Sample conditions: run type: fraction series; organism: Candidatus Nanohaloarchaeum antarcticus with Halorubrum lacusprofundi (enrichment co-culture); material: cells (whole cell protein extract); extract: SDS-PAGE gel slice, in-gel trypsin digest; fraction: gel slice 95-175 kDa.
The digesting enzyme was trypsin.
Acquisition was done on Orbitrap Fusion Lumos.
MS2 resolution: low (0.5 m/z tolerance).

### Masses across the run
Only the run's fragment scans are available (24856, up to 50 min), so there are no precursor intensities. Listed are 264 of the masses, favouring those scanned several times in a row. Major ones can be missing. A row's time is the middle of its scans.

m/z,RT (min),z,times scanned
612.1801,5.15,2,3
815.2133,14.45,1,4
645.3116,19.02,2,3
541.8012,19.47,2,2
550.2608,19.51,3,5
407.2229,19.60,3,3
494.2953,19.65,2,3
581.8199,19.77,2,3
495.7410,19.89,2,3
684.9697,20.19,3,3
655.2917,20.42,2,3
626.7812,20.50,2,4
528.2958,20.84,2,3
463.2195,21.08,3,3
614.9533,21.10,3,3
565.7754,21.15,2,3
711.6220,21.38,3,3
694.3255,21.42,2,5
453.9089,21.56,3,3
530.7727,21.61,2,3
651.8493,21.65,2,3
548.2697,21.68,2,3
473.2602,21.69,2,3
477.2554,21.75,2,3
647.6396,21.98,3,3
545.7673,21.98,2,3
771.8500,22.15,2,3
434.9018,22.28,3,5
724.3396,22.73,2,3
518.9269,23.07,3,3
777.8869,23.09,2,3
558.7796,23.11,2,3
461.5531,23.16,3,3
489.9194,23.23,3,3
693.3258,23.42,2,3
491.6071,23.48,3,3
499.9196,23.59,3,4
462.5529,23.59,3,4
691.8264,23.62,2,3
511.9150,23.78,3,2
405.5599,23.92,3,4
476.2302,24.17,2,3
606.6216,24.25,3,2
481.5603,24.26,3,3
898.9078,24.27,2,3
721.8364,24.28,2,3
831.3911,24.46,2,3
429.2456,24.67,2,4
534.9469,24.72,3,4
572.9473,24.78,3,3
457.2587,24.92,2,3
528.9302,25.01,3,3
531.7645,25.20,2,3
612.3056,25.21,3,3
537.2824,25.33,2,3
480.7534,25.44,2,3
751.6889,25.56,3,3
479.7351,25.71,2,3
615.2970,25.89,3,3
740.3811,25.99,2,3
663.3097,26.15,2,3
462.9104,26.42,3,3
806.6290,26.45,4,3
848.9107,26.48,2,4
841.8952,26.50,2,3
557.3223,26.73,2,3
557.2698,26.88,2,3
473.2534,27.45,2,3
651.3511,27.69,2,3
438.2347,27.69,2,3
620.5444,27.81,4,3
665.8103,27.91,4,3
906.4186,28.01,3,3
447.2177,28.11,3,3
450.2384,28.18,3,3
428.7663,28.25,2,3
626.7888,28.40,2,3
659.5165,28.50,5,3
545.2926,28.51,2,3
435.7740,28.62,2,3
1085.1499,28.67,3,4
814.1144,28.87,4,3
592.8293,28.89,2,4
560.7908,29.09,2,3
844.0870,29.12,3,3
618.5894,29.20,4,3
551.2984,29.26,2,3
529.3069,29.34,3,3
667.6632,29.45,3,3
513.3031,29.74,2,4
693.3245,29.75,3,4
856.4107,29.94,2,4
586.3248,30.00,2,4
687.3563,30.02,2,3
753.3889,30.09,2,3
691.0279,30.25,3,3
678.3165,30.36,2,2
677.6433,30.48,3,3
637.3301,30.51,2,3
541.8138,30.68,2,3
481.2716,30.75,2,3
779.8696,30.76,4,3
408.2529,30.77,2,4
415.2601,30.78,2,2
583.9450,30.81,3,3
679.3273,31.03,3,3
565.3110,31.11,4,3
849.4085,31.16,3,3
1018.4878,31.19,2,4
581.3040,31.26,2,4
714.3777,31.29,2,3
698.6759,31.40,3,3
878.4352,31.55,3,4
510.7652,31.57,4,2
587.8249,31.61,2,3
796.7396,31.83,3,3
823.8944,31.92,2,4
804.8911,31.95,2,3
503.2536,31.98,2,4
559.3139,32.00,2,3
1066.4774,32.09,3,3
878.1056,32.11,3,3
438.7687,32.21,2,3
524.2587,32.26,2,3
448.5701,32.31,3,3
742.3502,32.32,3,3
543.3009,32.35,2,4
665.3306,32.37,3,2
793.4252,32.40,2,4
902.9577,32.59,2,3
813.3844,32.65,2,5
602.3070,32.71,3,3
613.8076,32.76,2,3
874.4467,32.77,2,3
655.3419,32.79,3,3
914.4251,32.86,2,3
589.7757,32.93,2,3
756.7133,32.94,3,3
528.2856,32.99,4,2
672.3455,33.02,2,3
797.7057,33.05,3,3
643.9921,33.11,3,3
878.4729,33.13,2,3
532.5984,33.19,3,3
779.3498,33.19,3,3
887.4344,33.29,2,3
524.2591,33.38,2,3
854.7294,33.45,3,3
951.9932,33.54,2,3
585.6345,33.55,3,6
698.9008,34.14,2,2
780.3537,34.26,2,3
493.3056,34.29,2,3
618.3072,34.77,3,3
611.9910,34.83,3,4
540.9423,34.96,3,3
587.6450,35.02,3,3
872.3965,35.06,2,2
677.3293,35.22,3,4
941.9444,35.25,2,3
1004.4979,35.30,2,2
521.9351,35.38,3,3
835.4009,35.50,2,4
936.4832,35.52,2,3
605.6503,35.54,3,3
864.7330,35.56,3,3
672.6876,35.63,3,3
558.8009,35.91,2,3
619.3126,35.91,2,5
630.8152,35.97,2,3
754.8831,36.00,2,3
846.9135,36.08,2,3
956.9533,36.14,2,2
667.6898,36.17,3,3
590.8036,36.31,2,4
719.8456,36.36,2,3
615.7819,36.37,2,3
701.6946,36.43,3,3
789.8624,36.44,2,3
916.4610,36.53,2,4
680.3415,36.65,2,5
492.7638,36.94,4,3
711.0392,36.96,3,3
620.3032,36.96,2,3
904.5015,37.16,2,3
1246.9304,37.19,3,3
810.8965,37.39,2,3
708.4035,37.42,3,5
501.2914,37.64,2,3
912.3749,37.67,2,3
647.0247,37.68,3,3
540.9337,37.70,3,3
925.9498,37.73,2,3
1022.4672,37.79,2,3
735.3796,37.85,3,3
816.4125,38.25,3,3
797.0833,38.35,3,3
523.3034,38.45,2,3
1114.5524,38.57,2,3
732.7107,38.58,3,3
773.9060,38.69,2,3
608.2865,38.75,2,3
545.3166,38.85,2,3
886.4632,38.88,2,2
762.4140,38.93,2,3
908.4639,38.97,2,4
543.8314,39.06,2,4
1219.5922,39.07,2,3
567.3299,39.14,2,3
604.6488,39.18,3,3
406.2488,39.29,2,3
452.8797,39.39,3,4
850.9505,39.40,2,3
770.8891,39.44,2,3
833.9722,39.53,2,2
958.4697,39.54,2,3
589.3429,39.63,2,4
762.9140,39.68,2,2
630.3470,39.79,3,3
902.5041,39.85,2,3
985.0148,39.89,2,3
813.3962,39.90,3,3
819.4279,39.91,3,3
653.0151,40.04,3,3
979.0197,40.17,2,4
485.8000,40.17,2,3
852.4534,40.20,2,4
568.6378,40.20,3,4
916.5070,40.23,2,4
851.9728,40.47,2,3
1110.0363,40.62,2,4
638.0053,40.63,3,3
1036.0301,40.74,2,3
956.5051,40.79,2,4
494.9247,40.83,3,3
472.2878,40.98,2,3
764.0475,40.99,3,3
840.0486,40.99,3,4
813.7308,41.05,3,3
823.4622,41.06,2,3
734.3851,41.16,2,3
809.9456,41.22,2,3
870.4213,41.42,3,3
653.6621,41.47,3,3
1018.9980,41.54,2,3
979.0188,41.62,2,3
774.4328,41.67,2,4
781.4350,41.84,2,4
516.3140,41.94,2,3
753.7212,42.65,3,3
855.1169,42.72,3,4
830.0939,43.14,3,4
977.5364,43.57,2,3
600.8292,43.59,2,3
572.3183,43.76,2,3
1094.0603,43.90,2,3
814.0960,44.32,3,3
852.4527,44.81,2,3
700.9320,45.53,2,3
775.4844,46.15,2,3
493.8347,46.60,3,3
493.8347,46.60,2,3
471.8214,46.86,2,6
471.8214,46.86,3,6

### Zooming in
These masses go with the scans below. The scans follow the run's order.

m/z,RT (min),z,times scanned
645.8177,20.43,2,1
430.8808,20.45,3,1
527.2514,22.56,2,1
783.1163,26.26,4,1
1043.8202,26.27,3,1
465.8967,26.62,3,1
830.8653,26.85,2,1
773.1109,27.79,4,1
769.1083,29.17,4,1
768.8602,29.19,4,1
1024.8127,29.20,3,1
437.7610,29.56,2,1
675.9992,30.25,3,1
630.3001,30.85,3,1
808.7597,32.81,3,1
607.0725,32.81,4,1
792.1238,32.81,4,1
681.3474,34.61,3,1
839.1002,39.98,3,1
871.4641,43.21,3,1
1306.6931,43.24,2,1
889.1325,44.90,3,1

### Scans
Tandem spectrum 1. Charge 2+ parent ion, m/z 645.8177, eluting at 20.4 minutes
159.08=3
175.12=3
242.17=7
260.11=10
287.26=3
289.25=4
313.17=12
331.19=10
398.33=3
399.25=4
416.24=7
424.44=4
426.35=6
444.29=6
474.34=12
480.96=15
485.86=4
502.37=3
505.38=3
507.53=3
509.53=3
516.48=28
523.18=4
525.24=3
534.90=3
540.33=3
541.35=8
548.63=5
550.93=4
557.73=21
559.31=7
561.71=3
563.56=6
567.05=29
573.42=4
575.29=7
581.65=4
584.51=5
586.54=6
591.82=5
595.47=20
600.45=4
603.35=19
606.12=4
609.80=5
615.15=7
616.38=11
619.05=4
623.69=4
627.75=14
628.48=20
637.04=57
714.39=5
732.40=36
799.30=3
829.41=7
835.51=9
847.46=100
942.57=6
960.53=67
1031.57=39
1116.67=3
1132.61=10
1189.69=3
Proposed peptide: TGTALDEEGKNR
Confidence: firm
Interpreted peaks:
159.08,b2
175.12,y1
242.17,b3-H2O
260.11,b3
289.25,y2
313.17,b4-H2O
331.19,b4
399.25,y3-H2O
416.24,a5
424.44,y7(2+)
426.35,b5-H2O
444.29,b5
474.34,y4
480.96,y8(2+)
516.48,y9(2+)
541.35,b6-H2O
557.73,y10-H2O(2+)
559.31,b6
567.05,y10(2+)
595.47,y11(2+)
603.35,y5
637.04,precursor-H2O(2+)
714.39,y6-H2O
732.40,y6
799.30,b8-H2O
829.41,y7-H2O
847.46,y7
942.57,y8-H2O
960.53,y8
1031.57,y9
1116.67,b11
1132.61,y10
1189.69,y11

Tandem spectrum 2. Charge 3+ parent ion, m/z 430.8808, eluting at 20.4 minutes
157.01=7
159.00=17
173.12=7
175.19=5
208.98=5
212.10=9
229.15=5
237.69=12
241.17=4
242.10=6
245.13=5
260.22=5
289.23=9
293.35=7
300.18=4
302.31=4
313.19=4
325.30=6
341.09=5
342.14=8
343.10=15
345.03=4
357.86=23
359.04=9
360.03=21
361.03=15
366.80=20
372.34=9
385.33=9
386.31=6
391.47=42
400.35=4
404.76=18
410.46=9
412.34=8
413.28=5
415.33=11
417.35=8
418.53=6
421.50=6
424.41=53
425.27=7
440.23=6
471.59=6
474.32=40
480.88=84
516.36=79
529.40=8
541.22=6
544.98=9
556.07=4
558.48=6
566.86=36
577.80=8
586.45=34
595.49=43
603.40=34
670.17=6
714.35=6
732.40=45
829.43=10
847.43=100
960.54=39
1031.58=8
Same neutral mass as scan 1, at another charge and at about the same time. Shared peaks include that scan's y7, y7(2+), y8, y8(2+), y9, y9(2+), y10(2+) and y11(2+).
Proposed peptide: TGTALDEEGKNR
Confidence: firm
Interpreted peaks:
159.00,b2
175.19,y1
237.69,y4(2+)
242.10,b3-H2O
260.22,b3
289.23,y2
302.31,y5(2+)
313.19,b4-H2O
357.86,y6-H2O(2+)
366.80,y6(2+)
415.33,y7-H2O(2+)
417.35,y3
424.41,y7(2+)
474.32,y4
480.88,y8(2+)
516.36,y9(2+)
566.86,y10(2+)
595.49,y11(2+)
603.40,y5
714.35,y6-H2O
732.40,y6
829.43,y7-H2O
847.43,y7
960.54,y8
1031.58,y9

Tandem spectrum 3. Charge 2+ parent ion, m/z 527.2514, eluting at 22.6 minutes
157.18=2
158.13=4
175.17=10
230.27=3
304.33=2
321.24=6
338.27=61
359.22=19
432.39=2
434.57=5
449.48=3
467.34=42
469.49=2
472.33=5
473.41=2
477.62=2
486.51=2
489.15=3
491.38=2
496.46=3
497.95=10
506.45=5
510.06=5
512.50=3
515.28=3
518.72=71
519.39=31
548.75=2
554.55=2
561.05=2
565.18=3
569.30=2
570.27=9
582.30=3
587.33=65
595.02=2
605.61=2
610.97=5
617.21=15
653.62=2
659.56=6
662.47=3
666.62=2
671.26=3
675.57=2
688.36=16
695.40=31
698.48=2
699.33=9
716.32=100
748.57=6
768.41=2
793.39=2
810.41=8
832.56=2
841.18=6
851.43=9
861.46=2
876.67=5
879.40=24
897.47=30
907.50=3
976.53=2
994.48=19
Proposed peptide: RSDLDEYR
Confidence: firm
Interpreted peaks:
157.18,y1-H2O
158.13,y1-NH3
175.17,y1
321.24,y2-NH3
338.27,y2
359.22,b3
467.34,y3
472.33,b4
473.41,b4 13C
518.72,precursor-H2O(2+)
565.18,y4-NH3
569.30,b5-H2O
570.27,b5-NH3
582.30,y4
587.33,b5
688.36,a6
695.40,y5
698.48,b6-H2O
699.33,b6-NH3
716.32,b6
793.39,y6-NH3
810.41,y6
851.43,a7
861.46,b7-H2O
879.40,b7
897.47,y7

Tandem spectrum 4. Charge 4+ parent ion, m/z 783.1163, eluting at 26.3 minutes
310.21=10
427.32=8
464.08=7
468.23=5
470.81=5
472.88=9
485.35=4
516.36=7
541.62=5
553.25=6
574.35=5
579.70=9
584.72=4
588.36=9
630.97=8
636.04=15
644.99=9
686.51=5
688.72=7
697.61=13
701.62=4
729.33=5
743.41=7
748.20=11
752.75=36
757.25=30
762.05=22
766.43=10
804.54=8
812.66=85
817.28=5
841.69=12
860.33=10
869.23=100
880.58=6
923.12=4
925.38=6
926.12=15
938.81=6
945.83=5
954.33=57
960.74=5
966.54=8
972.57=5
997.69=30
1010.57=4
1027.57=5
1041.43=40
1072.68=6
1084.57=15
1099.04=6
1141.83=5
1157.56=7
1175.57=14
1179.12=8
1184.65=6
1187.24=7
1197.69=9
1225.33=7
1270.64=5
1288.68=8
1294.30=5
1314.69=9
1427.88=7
Proposed peptide: KENITMC(+57.02)D(+57.02)SSGIITEERVENGGVNEYK
Confidence: speculative
Close rivals: KENITM(+57.02)C(+57.02)DSSGIITEERVENGGVNEYK (speculative); (+57.02)-KENITMC(+57.02)DSSGIITEERVENGGVNEYK (speculative); KE(+57.02)NITMC(+57.02)DSSGIITEERVENGGVNEYK (speculative)
The fragments leave the site open.
Interpreted peaks (first sequence):
310.21,y2
468.23,b4-NH3
485.35,b4
553.25,y4
579.70,y15(3+)
697.61,b12(2+) or y12(2+)
762.05,y13(2+)
766.43,y7
804.54,b14(2+)
812.66,y14(2+)
869.23,y15(2+) or b15(2+)
880.58,y8
954.33,y17(2+)
997.69,y18(2+)
1041.43,y19(2+)

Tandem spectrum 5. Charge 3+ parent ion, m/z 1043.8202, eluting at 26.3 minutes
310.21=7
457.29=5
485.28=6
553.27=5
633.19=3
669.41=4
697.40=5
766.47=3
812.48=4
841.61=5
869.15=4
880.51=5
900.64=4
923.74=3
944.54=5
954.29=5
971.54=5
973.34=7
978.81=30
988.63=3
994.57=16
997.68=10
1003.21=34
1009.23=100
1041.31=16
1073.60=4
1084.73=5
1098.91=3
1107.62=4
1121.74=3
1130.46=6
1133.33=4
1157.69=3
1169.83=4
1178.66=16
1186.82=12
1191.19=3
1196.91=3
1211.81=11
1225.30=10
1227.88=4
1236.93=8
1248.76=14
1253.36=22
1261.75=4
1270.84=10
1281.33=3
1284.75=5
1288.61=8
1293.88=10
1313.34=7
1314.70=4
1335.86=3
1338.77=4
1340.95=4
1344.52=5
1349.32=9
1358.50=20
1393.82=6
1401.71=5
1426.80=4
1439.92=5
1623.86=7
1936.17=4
Proposed peptide: KENITM(+57.02)C(+57.02)DSSGIITEERVENGGVNEYK
Confidence: speculative
Close rivals: (+57.02)-KENITMC(+57.02)DSSGIITEERVENGGVNEYK (speculative); KE(+57.02)NITMC(+57.02)DSSGIITEERVENGGVNEYK (speculative)
The fragments leave the site open.
Interpreted peaks (first sequence):
310.21,y2
457.29,a4
485.28,b4
553.27,y4
766.47,y7
812.48,y14(2+)
880.51,y8
954.29,y17(2+)
988.63,y18-H2O(2+)
997.68,y18(2+)
1009.23,y9
1041.31,y19(2+)
1098.91,y20(2+)
1178.66,y21(2+)
1401.71,b25-H2O(2+)
1623.86,y14

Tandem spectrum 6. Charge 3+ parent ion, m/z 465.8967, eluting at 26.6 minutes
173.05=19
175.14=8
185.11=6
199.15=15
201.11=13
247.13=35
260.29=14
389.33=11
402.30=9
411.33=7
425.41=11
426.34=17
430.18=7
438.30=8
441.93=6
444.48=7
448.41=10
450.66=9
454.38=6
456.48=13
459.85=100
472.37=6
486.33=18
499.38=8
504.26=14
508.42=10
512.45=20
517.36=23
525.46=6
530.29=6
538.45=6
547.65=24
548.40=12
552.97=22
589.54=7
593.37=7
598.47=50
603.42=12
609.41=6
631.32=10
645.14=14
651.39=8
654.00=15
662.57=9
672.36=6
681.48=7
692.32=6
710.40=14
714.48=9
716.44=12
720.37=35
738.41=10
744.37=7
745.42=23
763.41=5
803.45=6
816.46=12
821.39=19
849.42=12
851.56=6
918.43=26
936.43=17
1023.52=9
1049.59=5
Proposed peptide: AETAGDHDLPELK
Confidence: firm
Interpreted peaks:
173.05,a2
201.11,b2
260.29,y2
389.33,y3
426.34,y7(2+)
430.18,b5
459.85,precursor-H2O(3+)
486.33,y4
504.26,b10(2+)
512.45,y9(2+)
547.65,y10(2+)
598.47,y11(2+)
654.00,y12-H2O(2+)
714.48,y6
851.56,y7
1023.52,y9

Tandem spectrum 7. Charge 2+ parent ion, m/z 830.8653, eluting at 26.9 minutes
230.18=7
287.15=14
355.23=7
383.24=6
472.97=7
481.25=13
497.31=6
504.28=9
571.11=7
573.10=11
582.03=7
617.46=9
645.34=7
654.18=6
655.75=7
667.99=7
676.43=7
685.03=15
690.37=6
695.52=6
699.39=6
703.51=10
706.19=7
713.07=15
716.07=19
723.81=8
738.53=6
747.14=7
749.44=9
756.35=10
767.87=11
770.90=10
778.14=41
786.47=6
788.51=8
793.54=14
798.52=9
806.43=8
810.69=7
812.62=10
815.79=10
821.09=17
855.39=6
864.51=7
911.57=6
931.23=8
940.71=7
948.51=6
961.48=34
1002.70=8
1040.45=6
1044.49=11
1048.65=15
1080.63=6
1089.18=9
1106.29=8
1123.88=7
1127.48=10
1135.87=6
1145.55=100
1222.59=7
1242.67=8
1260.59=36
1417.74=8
Proposed peptide: DNGIDPSPAQETMER as its M+1 isotope
Confidence: firm
Interpreted peaks:
230.18,b2
287.15,b3
383.24,b4-NH3
481.25,y8(2+)
497.31,b5-H2O
699.39,b7
716.07,y13(2+)
793.54,y6
864.51,y7
961.48,y8
1048.65,y9
1127.48,y10-H2O
1145.55,y10
1242.67,y11-H2O
1260.59,y11

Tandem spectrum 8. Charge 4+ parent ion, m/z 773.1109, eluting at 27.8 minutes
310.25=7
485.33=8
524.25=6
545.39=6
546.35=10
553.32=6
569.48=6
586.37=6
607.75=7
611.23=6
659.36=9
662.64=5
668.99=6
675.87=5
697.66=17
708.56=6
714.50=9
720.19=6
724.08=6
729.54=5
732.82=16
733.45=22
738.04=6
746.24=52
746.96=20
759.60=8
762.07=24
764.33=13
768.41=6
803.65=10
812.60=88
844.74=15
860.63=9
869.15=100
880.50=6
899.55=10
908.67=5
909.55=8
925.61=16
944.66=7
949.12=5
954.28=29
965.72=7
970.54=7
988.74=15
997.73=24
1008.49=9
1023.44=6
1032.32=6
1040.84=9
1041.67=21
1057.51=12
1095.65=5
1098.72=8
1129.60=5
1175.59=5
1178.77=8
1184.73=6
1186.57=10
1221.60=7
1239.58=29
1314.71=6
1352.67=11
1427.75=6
Proposed peptide: KENITM(+15.99)C(+57.02)DSSGIITEERVENGGVNEYK as its M+1 isotope
Confidence: firm
Interpreted peaks:
310.25,y2
485.33,b4
553.32,y4
586.37,b5
697.66,y12(2+)
733.45,b6 or b13(2+)
762.07,y13(2+)
803.65,y14-H2O(2+)
812.60,y14(2+)
869.15,y15(2+)
880.50,y8
925.61,y16(2+)
954.28,y17(2+)
988.74,y18-H2O(2+)
997.73,y18(2+)
1008.49,b8
1040.84,b18(2+)
1095.65,b9
1098.72,y20(2+)
1178.77,y21(2+)
1221.60,b11-H2O
1239.58,b11
1352.67,b12

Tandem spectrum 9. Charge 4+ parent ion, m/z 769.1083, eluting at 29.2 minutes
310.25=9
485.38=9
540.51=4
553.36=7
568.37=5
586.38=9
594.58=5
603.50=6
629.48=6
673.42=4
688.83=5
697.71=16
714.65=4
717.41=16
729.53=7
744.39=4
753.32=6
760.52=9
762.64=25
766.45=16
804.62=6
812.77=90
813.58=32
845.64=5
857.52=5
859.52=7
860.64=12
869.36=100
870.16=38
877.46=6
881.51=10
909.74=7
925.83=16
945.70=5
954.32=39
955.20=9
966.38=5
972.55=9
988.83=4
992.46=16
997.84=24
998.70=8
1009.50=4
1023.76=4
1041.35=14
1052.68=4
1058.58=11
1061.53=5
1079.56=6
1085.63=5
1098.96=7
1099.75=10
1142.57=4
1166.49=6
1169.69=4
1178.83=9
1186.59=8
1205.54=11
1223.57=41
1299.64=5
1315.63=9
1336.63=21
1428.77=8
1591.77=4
Proposed peptide: KENITMC(+57.02)DSSGIITEERVEN(+0.98)GGVNEYK
Confidence: good
Interpreted peaks:
310.25,y2
485.38,b4
540.51,b9(2+)
553.36,y4
568.37,b5-H2O
586.38,b5
717.41,b6
762.64,y13(2+)
766.45,y7
812.77,y14(2+)
859.52,b7-H2O
860.64,y15-H2O(2+)
869.36,y15(2+)
877.46,b7
881.51,y8
925.83,y16(2+)
945.70,y17-H2O(2+)
954.32,y17(2+)
992.46,b8
997.84,y18(2+)
1041.35,y19(2+)
1061.53,b9-H2O
1079.56,b9
1098.96,y20(2+)
1166.49,b10
1205.54,b11-H2O
1223.57,b11
1336.63,b12

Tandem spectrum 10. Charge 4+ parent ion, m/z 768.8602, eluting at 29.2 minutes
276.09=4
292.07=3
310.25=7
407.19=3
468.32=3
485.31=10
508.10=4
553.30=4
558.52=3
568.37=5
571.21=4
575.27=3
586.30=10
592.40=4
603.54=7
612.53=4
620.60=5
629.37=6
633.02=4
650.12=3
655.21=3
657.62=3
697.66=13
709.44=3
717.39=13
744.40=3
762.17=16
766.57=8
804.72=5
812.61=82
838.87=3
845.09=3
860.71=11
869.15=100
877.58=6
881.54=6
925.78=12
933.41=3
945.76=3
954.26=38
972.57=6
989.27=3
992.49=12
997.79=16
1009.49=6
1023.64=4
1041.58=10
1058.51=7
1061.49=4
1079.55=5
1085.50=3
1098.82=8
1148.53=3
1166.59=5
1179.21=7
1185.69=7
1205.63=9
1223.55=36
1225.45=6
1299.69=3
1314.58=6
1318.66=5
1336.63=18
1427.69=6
Compared with scan 9, the neutral mass is about 0.99 Da lighter. Recurring here: that scan's y7, y13(2+), y14(2+), y15(2+), y16(2+), y17(2+), y18(2+) and y20(2+).
Proposed peptide: KENITMC(+57.02)DSSGIITEERVENGGVNEYK
Confidence: firm
Interpreted peaks:
310.25,y2
468.32,b4-NH3
485.31,b4
553.30,y4
568.37,b5-H2O
586.30,b5
633.02,y11(2+)
697.66,y12(2+)
709.44,y6
717.39,b6
762.17,y13(2+)
766.57,y7
812.61,y14(2+)
869.15,y15(2+)
877.58,b7
925.78,y16(2+)
954.26,y17(2+)
992.49,b8
997.79,y18(2+)
1009.49,y9
1061.49,b9-H2O
1079.55,b9
1098.82,y20(2+)
1148.53,b10-H2O
1166.59,b10
1205.63,b11-H2O
1223.55,b11
1318.66,b12-H2O
1336.63,b12

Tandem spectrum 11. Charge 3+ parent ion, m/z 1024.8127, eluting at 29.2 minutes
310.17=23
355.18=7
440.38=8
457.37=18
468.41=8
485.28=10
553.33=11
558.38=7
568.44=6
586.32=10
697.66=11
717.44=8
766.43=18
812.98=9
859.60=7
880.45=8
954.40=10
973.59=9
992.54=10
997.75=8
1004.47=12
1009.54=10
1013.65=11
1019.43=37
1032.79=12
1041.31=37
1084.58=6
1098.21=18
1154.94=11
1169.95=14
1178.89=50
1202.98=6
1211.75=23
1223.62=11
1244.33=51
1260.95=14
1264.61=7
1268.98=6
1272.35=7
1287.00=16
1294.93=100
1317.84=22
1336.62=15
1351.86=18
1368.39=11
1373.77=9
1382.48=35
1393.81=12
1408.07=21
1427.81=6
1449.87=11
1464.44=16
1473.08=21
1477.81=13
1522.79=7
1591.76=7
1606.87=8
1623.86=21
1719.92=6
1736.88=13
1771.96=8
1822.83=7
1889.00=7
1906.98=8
The same neutral mass as scan 10, in a different charge state and at about the same time. Recurring here: that scan's b12, y2, y4, y7, y9, y12(2+), y17(2+) and y18(2+).
Proposed peptide: KENITMC(+57.02)DSSGIITEERVENGGVNEYK
Confidence: firm
Interpreted peaks:
310.17,y2
457.37,a4
468.41,b4-NH3
485.28,b4
553.33,y4
558.38,a5
568.44,b5-H2O
586.32,b5
697.66,y12(2+)
717.44,b6
766.43,y7
880.45,y8
954.40,y17(2+)
992.54,b8
997.75,y18(2+)
1009.54,y9
1032.79,b18(2+)
1041.31,y19(2+)
1178.89,y21(2+)
1223.62,b11
1244.33,y22(2+)
1260.95,b23(2+)
1264.61,y11
1294.93,y23(2+)
1317.84,b24(2+)
1336.62,b12
1382.48,b25(2+)
1393.81,y12
1408.07,y25(2+)
1473.08,y26(2+)
1522.79,y13
1623.86,y14
1719.92,y15-NH3
1736.88,y15
1889.00,y17-H2O
1906.98,y17

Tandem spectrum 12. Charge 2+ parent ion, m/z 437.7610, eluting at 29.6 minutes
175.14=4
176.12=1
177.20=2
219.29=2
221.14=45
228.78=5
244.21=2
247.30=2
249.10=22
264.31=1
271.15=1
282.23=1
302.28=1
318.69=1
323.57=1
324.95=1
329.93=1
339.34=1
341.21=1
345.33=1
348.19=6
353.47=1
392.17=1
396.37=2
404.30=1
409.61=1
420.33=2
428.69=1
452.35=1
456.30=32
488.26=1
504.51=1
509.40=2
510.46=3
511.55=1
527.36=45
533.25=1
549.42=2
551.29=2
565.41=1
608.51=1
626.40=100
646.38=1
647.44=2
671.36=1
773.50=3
Proposed peptide: TFVAPAIR
Confidence: firm
Interpreted peaks:
175.14,y1
221.14,a2
228.78,y4(2+)
249.10,b2
348.19,b3
456.30,y4
509.40,y5-H2O
527.36,y5
626.40,y6
773.50,y7

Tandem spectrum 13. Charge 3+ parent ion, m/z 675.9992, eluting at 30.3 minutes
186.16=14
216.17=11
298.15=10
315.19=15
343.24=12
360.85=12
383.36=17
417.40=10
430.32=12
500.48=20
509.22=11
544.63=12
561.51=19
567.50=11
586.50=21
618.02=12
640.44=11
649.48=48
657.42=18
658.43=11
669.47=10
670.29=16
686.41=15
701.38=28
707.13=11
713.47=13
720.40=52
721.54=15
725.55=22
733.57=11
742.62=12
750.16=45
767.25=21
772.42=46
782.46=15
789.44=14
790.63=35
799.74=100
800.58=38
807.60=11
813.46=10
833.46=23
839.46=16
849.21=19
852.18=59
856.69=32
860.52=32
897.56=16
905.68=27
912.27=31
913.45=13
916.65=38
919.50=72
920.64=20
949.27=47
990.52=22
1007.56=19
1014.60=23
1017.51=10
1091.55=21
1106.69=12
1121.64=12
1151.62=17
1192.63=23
Proposed peptide: ASHPAANAITTAFADENAPR as its M+1 isotope
Confidence: firm
Interpreted peaks:
343.24,y3
360.85,b8(2+)
417.40,b9(2+)
586.50,y5
649.48,b7
701.38,y6
720.40,b8 or b15(2+)
772.42,y7
833.46,b9
919.50,y8
920.64,y8 13C
990.52,y9
1091.55,y10
1106.69,b12
1192.63,y11

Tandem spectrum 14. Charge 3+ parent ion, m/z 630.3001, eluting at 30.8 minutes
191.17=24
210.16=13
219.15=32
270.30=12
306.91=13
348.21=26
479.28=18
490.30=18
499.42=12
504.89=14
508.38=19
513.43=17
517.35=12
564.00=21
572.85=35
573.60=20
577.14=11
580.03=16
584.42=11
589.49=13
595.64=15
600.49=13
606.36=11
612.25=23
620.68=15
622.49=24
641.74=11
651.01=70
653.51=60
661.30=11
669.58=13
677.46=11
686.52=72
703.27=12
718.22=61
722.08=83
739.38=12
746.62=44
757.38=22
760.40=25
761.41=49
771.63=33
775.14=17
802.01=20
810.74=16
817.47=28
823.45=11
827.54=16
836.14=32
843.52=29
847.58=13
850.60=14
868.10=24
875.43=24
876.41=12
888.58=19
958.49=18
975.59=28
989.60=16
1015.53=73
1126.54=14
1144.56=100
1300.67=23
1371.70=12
Proposed peptide: AFEVAAGVEGDSEHMIAR
Confidence: firm
Interpreted peaks:
191.17,a2
219.15,b2
348.21,b3
490.30,y4
499.42,y9-H2O(2+)
508.38,y9(2+)
564.00,y10-H2O(2+)
572.85,y10(2+)
589.49,b6
622.49,y11(2+)
651.01,y12(2+)
677.46,y13-H2O(2+)
686.52,y13(2+)
722.08,y14(2+)
739.38,y6-NH3
771.63,y15(2+)
836.14,y16(2+)
843.52,y7
958.49,y8
1015.53,y9
1126.54,y10-H2O
1144.56,y10
1300.67,y12
1371.70,y13

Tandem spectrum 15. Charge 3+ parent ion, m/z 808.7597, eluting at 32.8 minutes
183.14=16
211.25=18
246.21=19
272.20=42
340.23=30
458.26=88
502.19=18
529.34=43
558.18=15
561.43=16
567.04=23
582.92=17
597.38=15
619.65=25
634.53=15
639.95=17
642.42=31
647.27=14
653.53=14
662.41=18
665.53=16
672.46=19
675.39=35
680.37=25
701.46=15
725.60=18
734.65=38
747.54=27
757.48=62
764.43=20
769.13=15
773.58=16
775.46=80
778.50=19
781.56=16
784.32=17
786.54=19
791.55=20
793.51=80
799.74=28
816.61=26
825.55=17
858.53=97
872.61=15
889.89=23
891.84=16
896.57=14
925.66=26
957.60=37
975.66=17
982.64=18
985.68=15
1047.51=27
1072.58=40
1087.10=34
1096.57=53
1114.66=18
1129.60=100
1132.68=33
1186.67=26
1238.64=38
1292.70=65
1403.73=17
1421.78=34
Proposed peptide: EAIKHTIPLEYGDVTDIAPDVK
Confidence: firm
Interpreted peaks:
183.14,b2-H2O
246.21,y2
458.26,y4
529.34,y5
561.43,b5-H2O
567.04,b10(2+)
642.42,y6
647.27,y12(2+)
662.41,b6-H2O
680.37,b6
725.60,b13-H2O(2+)
734.65,b13(2+)
757.48,y7
784.32,b14(2+)
793.51,b7
816.61,y15(2+)
825.55,b15-H2O(2+)
858.53,y8
957.60,y9
975.66,a9 or b18-NH3(2+)
985.68,b9-H2O
1072.58,y10
1114.66,b10-H2O
1129.60,y11
1132.68,b10
1292.70,y12
1403.73,y13-H2O
1421.78,y13

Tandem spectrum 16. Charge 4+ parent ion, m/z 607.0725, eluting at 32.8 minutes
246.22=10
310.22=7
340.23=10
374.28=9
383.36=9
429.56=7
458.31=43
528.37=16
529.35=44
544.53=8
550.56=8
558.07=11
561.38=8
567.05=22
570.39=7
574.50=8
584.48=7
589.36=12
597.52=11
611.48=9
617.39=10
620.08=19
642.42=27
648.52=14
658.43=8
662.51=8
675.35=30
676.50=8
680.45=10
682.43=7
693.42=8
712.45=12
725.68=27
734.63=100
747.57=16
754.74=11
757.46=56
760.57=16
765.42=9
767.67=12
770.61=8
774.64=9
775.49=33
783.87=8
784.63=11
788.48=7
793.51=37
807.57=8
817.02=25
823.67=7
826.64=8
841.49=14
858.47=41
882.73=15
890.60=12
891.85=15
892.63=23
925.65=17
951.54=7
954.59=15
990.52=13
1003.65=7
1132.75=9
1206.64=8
Proposed peptide: EAIKHTIPLEYGDVTDIAPDVK as its M+1 isotope
Confidence: firm
Interpreted peaks:
246.22,y2
458.31,y4
529.35,y5
561.38,b5-H2O
567.05,b10(2+)
642.42,y6
648.52,b11(2+)
662.51,b6-H2O
680.45,b6
734.63,b13(2+)
757.46,y7
783.87,b14(2+)
793.51,b7
807.57,y15-H2O(2+)
841.49,y8-NH3
858.47,y8
890.60,b8
891.85,b16(2+)
1003.65,b9
1132.75,b10

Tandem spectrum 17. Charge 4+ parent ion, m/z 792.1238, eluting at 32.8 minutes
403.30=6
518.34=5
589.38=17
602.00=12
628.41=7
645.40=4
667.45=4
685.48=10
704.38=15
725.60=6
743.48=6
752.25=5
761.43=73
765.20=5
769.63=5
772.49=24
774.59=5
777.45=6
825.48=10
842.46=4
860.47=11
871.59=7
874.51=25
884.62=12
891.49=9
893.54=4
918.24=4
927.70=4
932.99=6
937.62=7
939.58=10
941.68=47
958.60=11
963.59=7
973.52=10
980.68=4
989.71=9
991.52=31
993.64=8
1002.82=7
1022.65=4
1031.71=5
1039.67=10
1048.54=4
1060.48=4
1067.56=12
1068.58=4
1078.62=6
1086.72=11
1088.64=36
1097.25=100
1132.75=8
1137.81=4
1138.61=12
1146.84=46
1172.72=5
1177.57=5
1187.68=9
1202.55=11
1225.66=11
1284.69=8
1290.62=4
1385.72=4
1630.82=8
Proposed peptide: TSDALRESMPDEANIHNPVDVIGDADVER
Confidence: firm
Interpreted peaks:
403.30,y3
518.34,y4
589.38,y5
704.38,y6
743.48,y7-H2O
761.43,y7
842.46,b8-H2O
860.47,b8
874.51,y8
884.62,b16(2+)
941.68,b17(2+)
973.52,y9
991.52,b9
1039.67,y19(2+) or b19(2+)
1088.64,y10
1097.25,b20(2+)
1146.84,b21(2+)
1187.68,y11
1284.69,y12
1385.72,b13-H2O
1630.82,b15

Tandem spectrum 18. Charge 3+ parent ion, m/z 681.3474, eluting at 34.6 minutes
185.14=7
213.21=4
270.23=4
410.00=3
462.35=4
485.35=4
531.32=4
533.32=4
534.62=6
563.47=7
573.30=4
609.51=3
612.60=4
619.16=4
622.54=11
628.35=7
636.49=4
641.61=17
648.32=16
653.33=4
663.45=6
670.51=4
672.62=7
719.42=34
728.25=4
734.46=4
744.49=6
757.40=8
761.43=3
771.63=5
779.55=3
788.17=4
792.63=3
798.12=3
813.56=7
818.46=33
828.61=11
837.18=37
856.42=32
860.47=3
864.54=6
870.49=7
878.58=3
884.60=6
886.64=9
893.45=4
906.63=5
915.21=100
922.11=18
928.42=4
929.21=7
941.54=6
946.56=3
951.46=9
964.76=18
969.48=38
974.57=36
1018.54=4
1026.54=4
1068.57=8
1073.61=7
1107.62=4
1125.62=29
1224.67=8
Proposed peptide: VPAGTDEGELVGVVADADTVK
Confidence: firm
Interpreted peaks:
462.35,y4
485.35,b10(2+)
533.32,y5
563.47,b12(2+)
648.32,y6
719.42,y7
818.46,y8
856.42,b9
951.46,b10-H2O
969.48,b10
974.57,y10
1068.57,b11
1073.61,y11
1107.62,b12-H2O
1125.62,b12
1224.67,b13

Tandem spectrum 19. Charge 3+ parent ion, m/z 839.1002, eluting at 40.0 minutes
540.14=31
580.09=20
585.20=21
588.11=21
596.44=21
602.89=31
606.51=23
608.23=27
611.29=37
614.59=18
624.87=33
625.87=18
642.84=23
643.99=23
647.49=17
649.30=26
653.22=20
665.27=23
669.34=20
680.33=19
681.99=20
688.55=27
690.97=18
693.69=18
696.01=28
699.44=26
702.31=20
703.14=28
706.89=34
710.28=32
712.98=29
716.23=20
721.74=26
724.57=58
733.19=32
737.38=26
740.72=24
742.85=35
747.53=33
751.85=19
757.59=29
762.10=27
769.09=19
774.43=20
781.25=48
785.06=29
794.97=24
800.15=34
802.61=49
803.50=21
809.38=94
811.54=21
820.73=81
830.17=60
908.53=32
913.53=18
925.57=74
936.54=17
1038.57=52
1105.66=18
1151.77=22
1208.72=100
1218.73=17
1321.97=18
Proposed peptide: VC(+57.02)PIETPEGPNIGLINSLATYTR
Confidence: firm
Interpreted peaks:
540.14,y4
611.29,y5
724.57,y6
811.54,y7
908.53,y17(2+)
925.57,y8
1038.57,y9
1151.77,y10
1208.72,y11 or y22(2+)
1321.97,y12

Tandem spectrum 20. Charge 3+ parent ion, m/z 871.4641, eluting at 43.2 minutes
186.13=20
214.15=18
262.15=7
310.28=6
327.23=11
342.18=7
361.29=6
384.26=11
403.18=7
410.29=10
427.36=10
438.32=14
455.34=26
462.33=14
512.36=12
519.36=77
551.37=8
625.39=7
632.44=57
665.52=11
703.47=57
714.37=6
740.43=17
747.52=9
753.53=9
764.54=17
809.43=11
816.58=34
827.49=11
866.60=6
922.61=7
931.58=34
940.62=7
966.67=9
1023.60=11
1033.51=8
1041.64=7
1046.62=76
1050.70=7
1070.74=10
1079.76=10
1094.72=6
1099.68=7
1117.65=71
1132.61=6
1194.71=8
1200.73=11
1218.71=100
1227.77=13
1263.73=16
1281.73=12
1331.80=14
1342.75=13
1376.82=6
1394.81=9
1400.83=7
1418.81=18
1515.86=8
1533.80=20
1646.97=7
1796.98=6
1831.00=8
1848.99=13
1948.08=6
Proposed peptide: NVLGAPIVSDLDSLTADDLAIGTVSR
Confidence: firm
Interpreted peaks:
186.13,a2
214.15,b2
262.15,y2
310.28,b3-NH3
327.23,b3
361.29,y3
384.26,b4
427.36,a5
438.32,b5-NH3
455.34,b5
462.33,y4
519.36,y5
632.44,y6
665.52,b7
703.47,y7
747.52,b8-NH3
764.54,b8
816.58,y8
931.58,y9
966.67,b10
1046.62,y10
1070.74,y21-H2O(2+)
1079.76,y21(2+) or b11
1099.68,y11-H2O
1117.65,y11
1194.71,b12
1218.71,y12
1263.73,b13-H2O
1281.73,b13
1331.80,y13
1376.82,b14-H2O
1394.81,b14
1400.83,y14-H2O
1418.81,y14
1515.86,y15-H2O
1533.80,y15
1646.97,y16
1796.98,b18
1831.00,y18-H2O
1848.99,y18
1948.08,y19

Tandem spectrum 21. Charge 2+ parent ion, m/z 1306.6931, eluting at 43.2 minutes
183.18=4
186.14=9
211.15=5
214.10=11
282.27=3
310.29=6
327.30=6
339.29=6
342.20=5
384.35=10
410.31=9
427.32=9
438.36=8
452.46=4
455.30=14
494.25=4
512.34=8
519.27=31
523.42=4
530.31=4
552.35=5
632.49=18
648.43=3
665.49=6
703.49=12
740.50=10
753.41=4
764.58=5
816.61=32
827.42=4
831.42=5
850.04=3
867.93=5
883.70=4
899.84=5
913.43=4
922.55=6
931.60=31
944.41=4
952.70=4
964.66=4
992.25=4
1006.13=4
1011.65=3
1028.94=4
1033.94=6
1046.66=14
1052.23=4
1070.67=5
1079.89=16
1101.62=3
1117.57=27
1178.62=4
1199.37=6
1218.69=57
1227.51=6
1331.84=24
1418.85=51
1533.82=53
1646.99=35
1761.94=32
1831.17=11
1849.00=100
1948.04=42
The same neutral mass as scan 20, in a different charge state and at about the same time. Shared peaks include scan 20's y11, y12, y13, y14, y15, y16, y18 and y19.
Proposed peptide: NVLGAPIVSDLDSLTADDLAIGTVSR
Confidence: firm
Interpreted peaks:
186.14,a2
214.10,b2
310.29,b3-NH3
327.30,b3
384.35,b4
427.32,a5
438.36,b5-NH3
455.30,b5
519.27,y5
552.35,b6
632.49,y6
648.43,b7-NH3
665.49,b7
703.49,y7
764.58,b8
816.61,y8
931.60,y9
1046.66,y10
1070.67,y21-H2O(2+)
1079.89,y21(2+)
1117.57,y11
1218.69,y12
1331.84,y13
1418.85,y14
1533.82,y15
1646.99,y16
1761.94,y17
1849.00,y18
1948.04,y19

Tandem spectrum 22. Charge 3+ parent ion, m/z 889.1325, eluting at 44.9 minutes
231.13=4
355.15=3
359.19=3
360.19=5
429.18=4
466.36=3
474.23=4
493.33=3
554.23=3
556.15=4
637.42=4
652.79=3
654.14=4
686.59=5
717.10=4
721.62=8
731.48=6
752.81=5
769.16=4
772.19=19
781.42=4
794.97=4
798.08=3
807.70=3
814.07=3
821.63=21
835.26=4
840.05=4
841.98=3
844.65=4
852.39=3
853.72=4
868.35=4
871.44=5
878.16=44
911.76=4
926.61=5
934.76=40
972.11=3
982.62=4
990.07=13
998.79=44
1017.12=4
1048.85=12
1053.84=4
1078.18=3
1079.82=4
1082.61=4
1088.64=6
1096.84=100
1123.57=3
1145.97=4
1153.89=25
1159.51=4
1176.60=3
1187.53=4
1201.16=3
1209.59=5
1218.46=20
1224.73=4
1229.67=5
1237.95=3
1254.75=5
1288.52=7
Proposed peptide: TEENPVQILVTAVENAAPREETVR
Confidence: good
Interpreted peaks:
231.13,b2
360.19,b3
474.23,b4
554.23,b5-NH3
721.62,y13(2+)
772.19,y14(2+)
781.42,b7-NH3
821.63,y15(2+)
878.16,y16(2+)
934.76,y17(2+)
998.79,y18(2+)
1017.12,b19(2+)
1096.84,y20(2+)
1123.57,b10
1153.89,y21(2+)
1218.46,y22(2+)
1224.73,b11

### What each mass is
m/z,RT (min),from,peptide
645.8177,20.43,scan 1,TGTALDEEGKNR
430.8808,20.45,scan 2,TGTALDEEGKNR
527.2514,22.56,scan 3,RSDLDEYR
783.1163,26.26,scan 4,KENITMC(+57.02)D(+57.02)SSGIITEERVENGGVNEYK (only a guess)
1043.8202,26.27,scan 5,KENITM(+57.02)C(+57.02)DSSGIITEERVENGGVNEYK (only a guess)
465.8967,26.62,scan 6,AETAGDHDLPELK
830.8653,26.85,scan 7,DNGIDPSPAQETMER as its M+1 isotope
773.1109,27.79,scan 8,KENITM(+15.99)C(+57.02)DSSGIITEERVENGGVNEYK as its M+1 isotope
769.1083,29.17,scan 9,KENITMC(+57.02)DSSGIITEERVEN(+0.98)GGVNEYK
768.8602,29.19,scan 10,KENITMC(+57.02)DSSGIITEERVENGGVNEYK
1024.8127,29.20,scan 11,KENITMC(+57.02)DSSGIITEERVENGGVNEYK
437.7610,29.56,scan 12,TFVAPAIR
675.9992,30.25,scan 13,ASHPAANAITTAFADENAPR as its M+1 isotope
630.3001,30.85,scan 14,AFEVAAGVEGDSEHMIAR
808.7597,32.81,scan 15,EAIKHTIPLEYGDVTDIAPDVK
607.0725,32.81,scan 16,EAIKHTIPLEYGDVTDIAPDVK as its M+1 isotope
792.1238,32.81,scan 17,TSDALRESMPDEANIHNPVDVIGDADVER
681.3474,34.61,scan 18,VPAGTDEGELVGVVADADTVK
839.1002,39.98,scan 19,VC(+57.02)PIETPEGPNIGLINSLATYTR
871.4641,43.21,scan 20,NVLGAPIVSDLDSLTADDLAIGTVSR
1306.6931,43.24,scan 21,NVLGAPIVSDLDSLTADDLAIGTVSR
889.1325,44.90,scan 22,TEENPVQILVTAVENAAPREETVR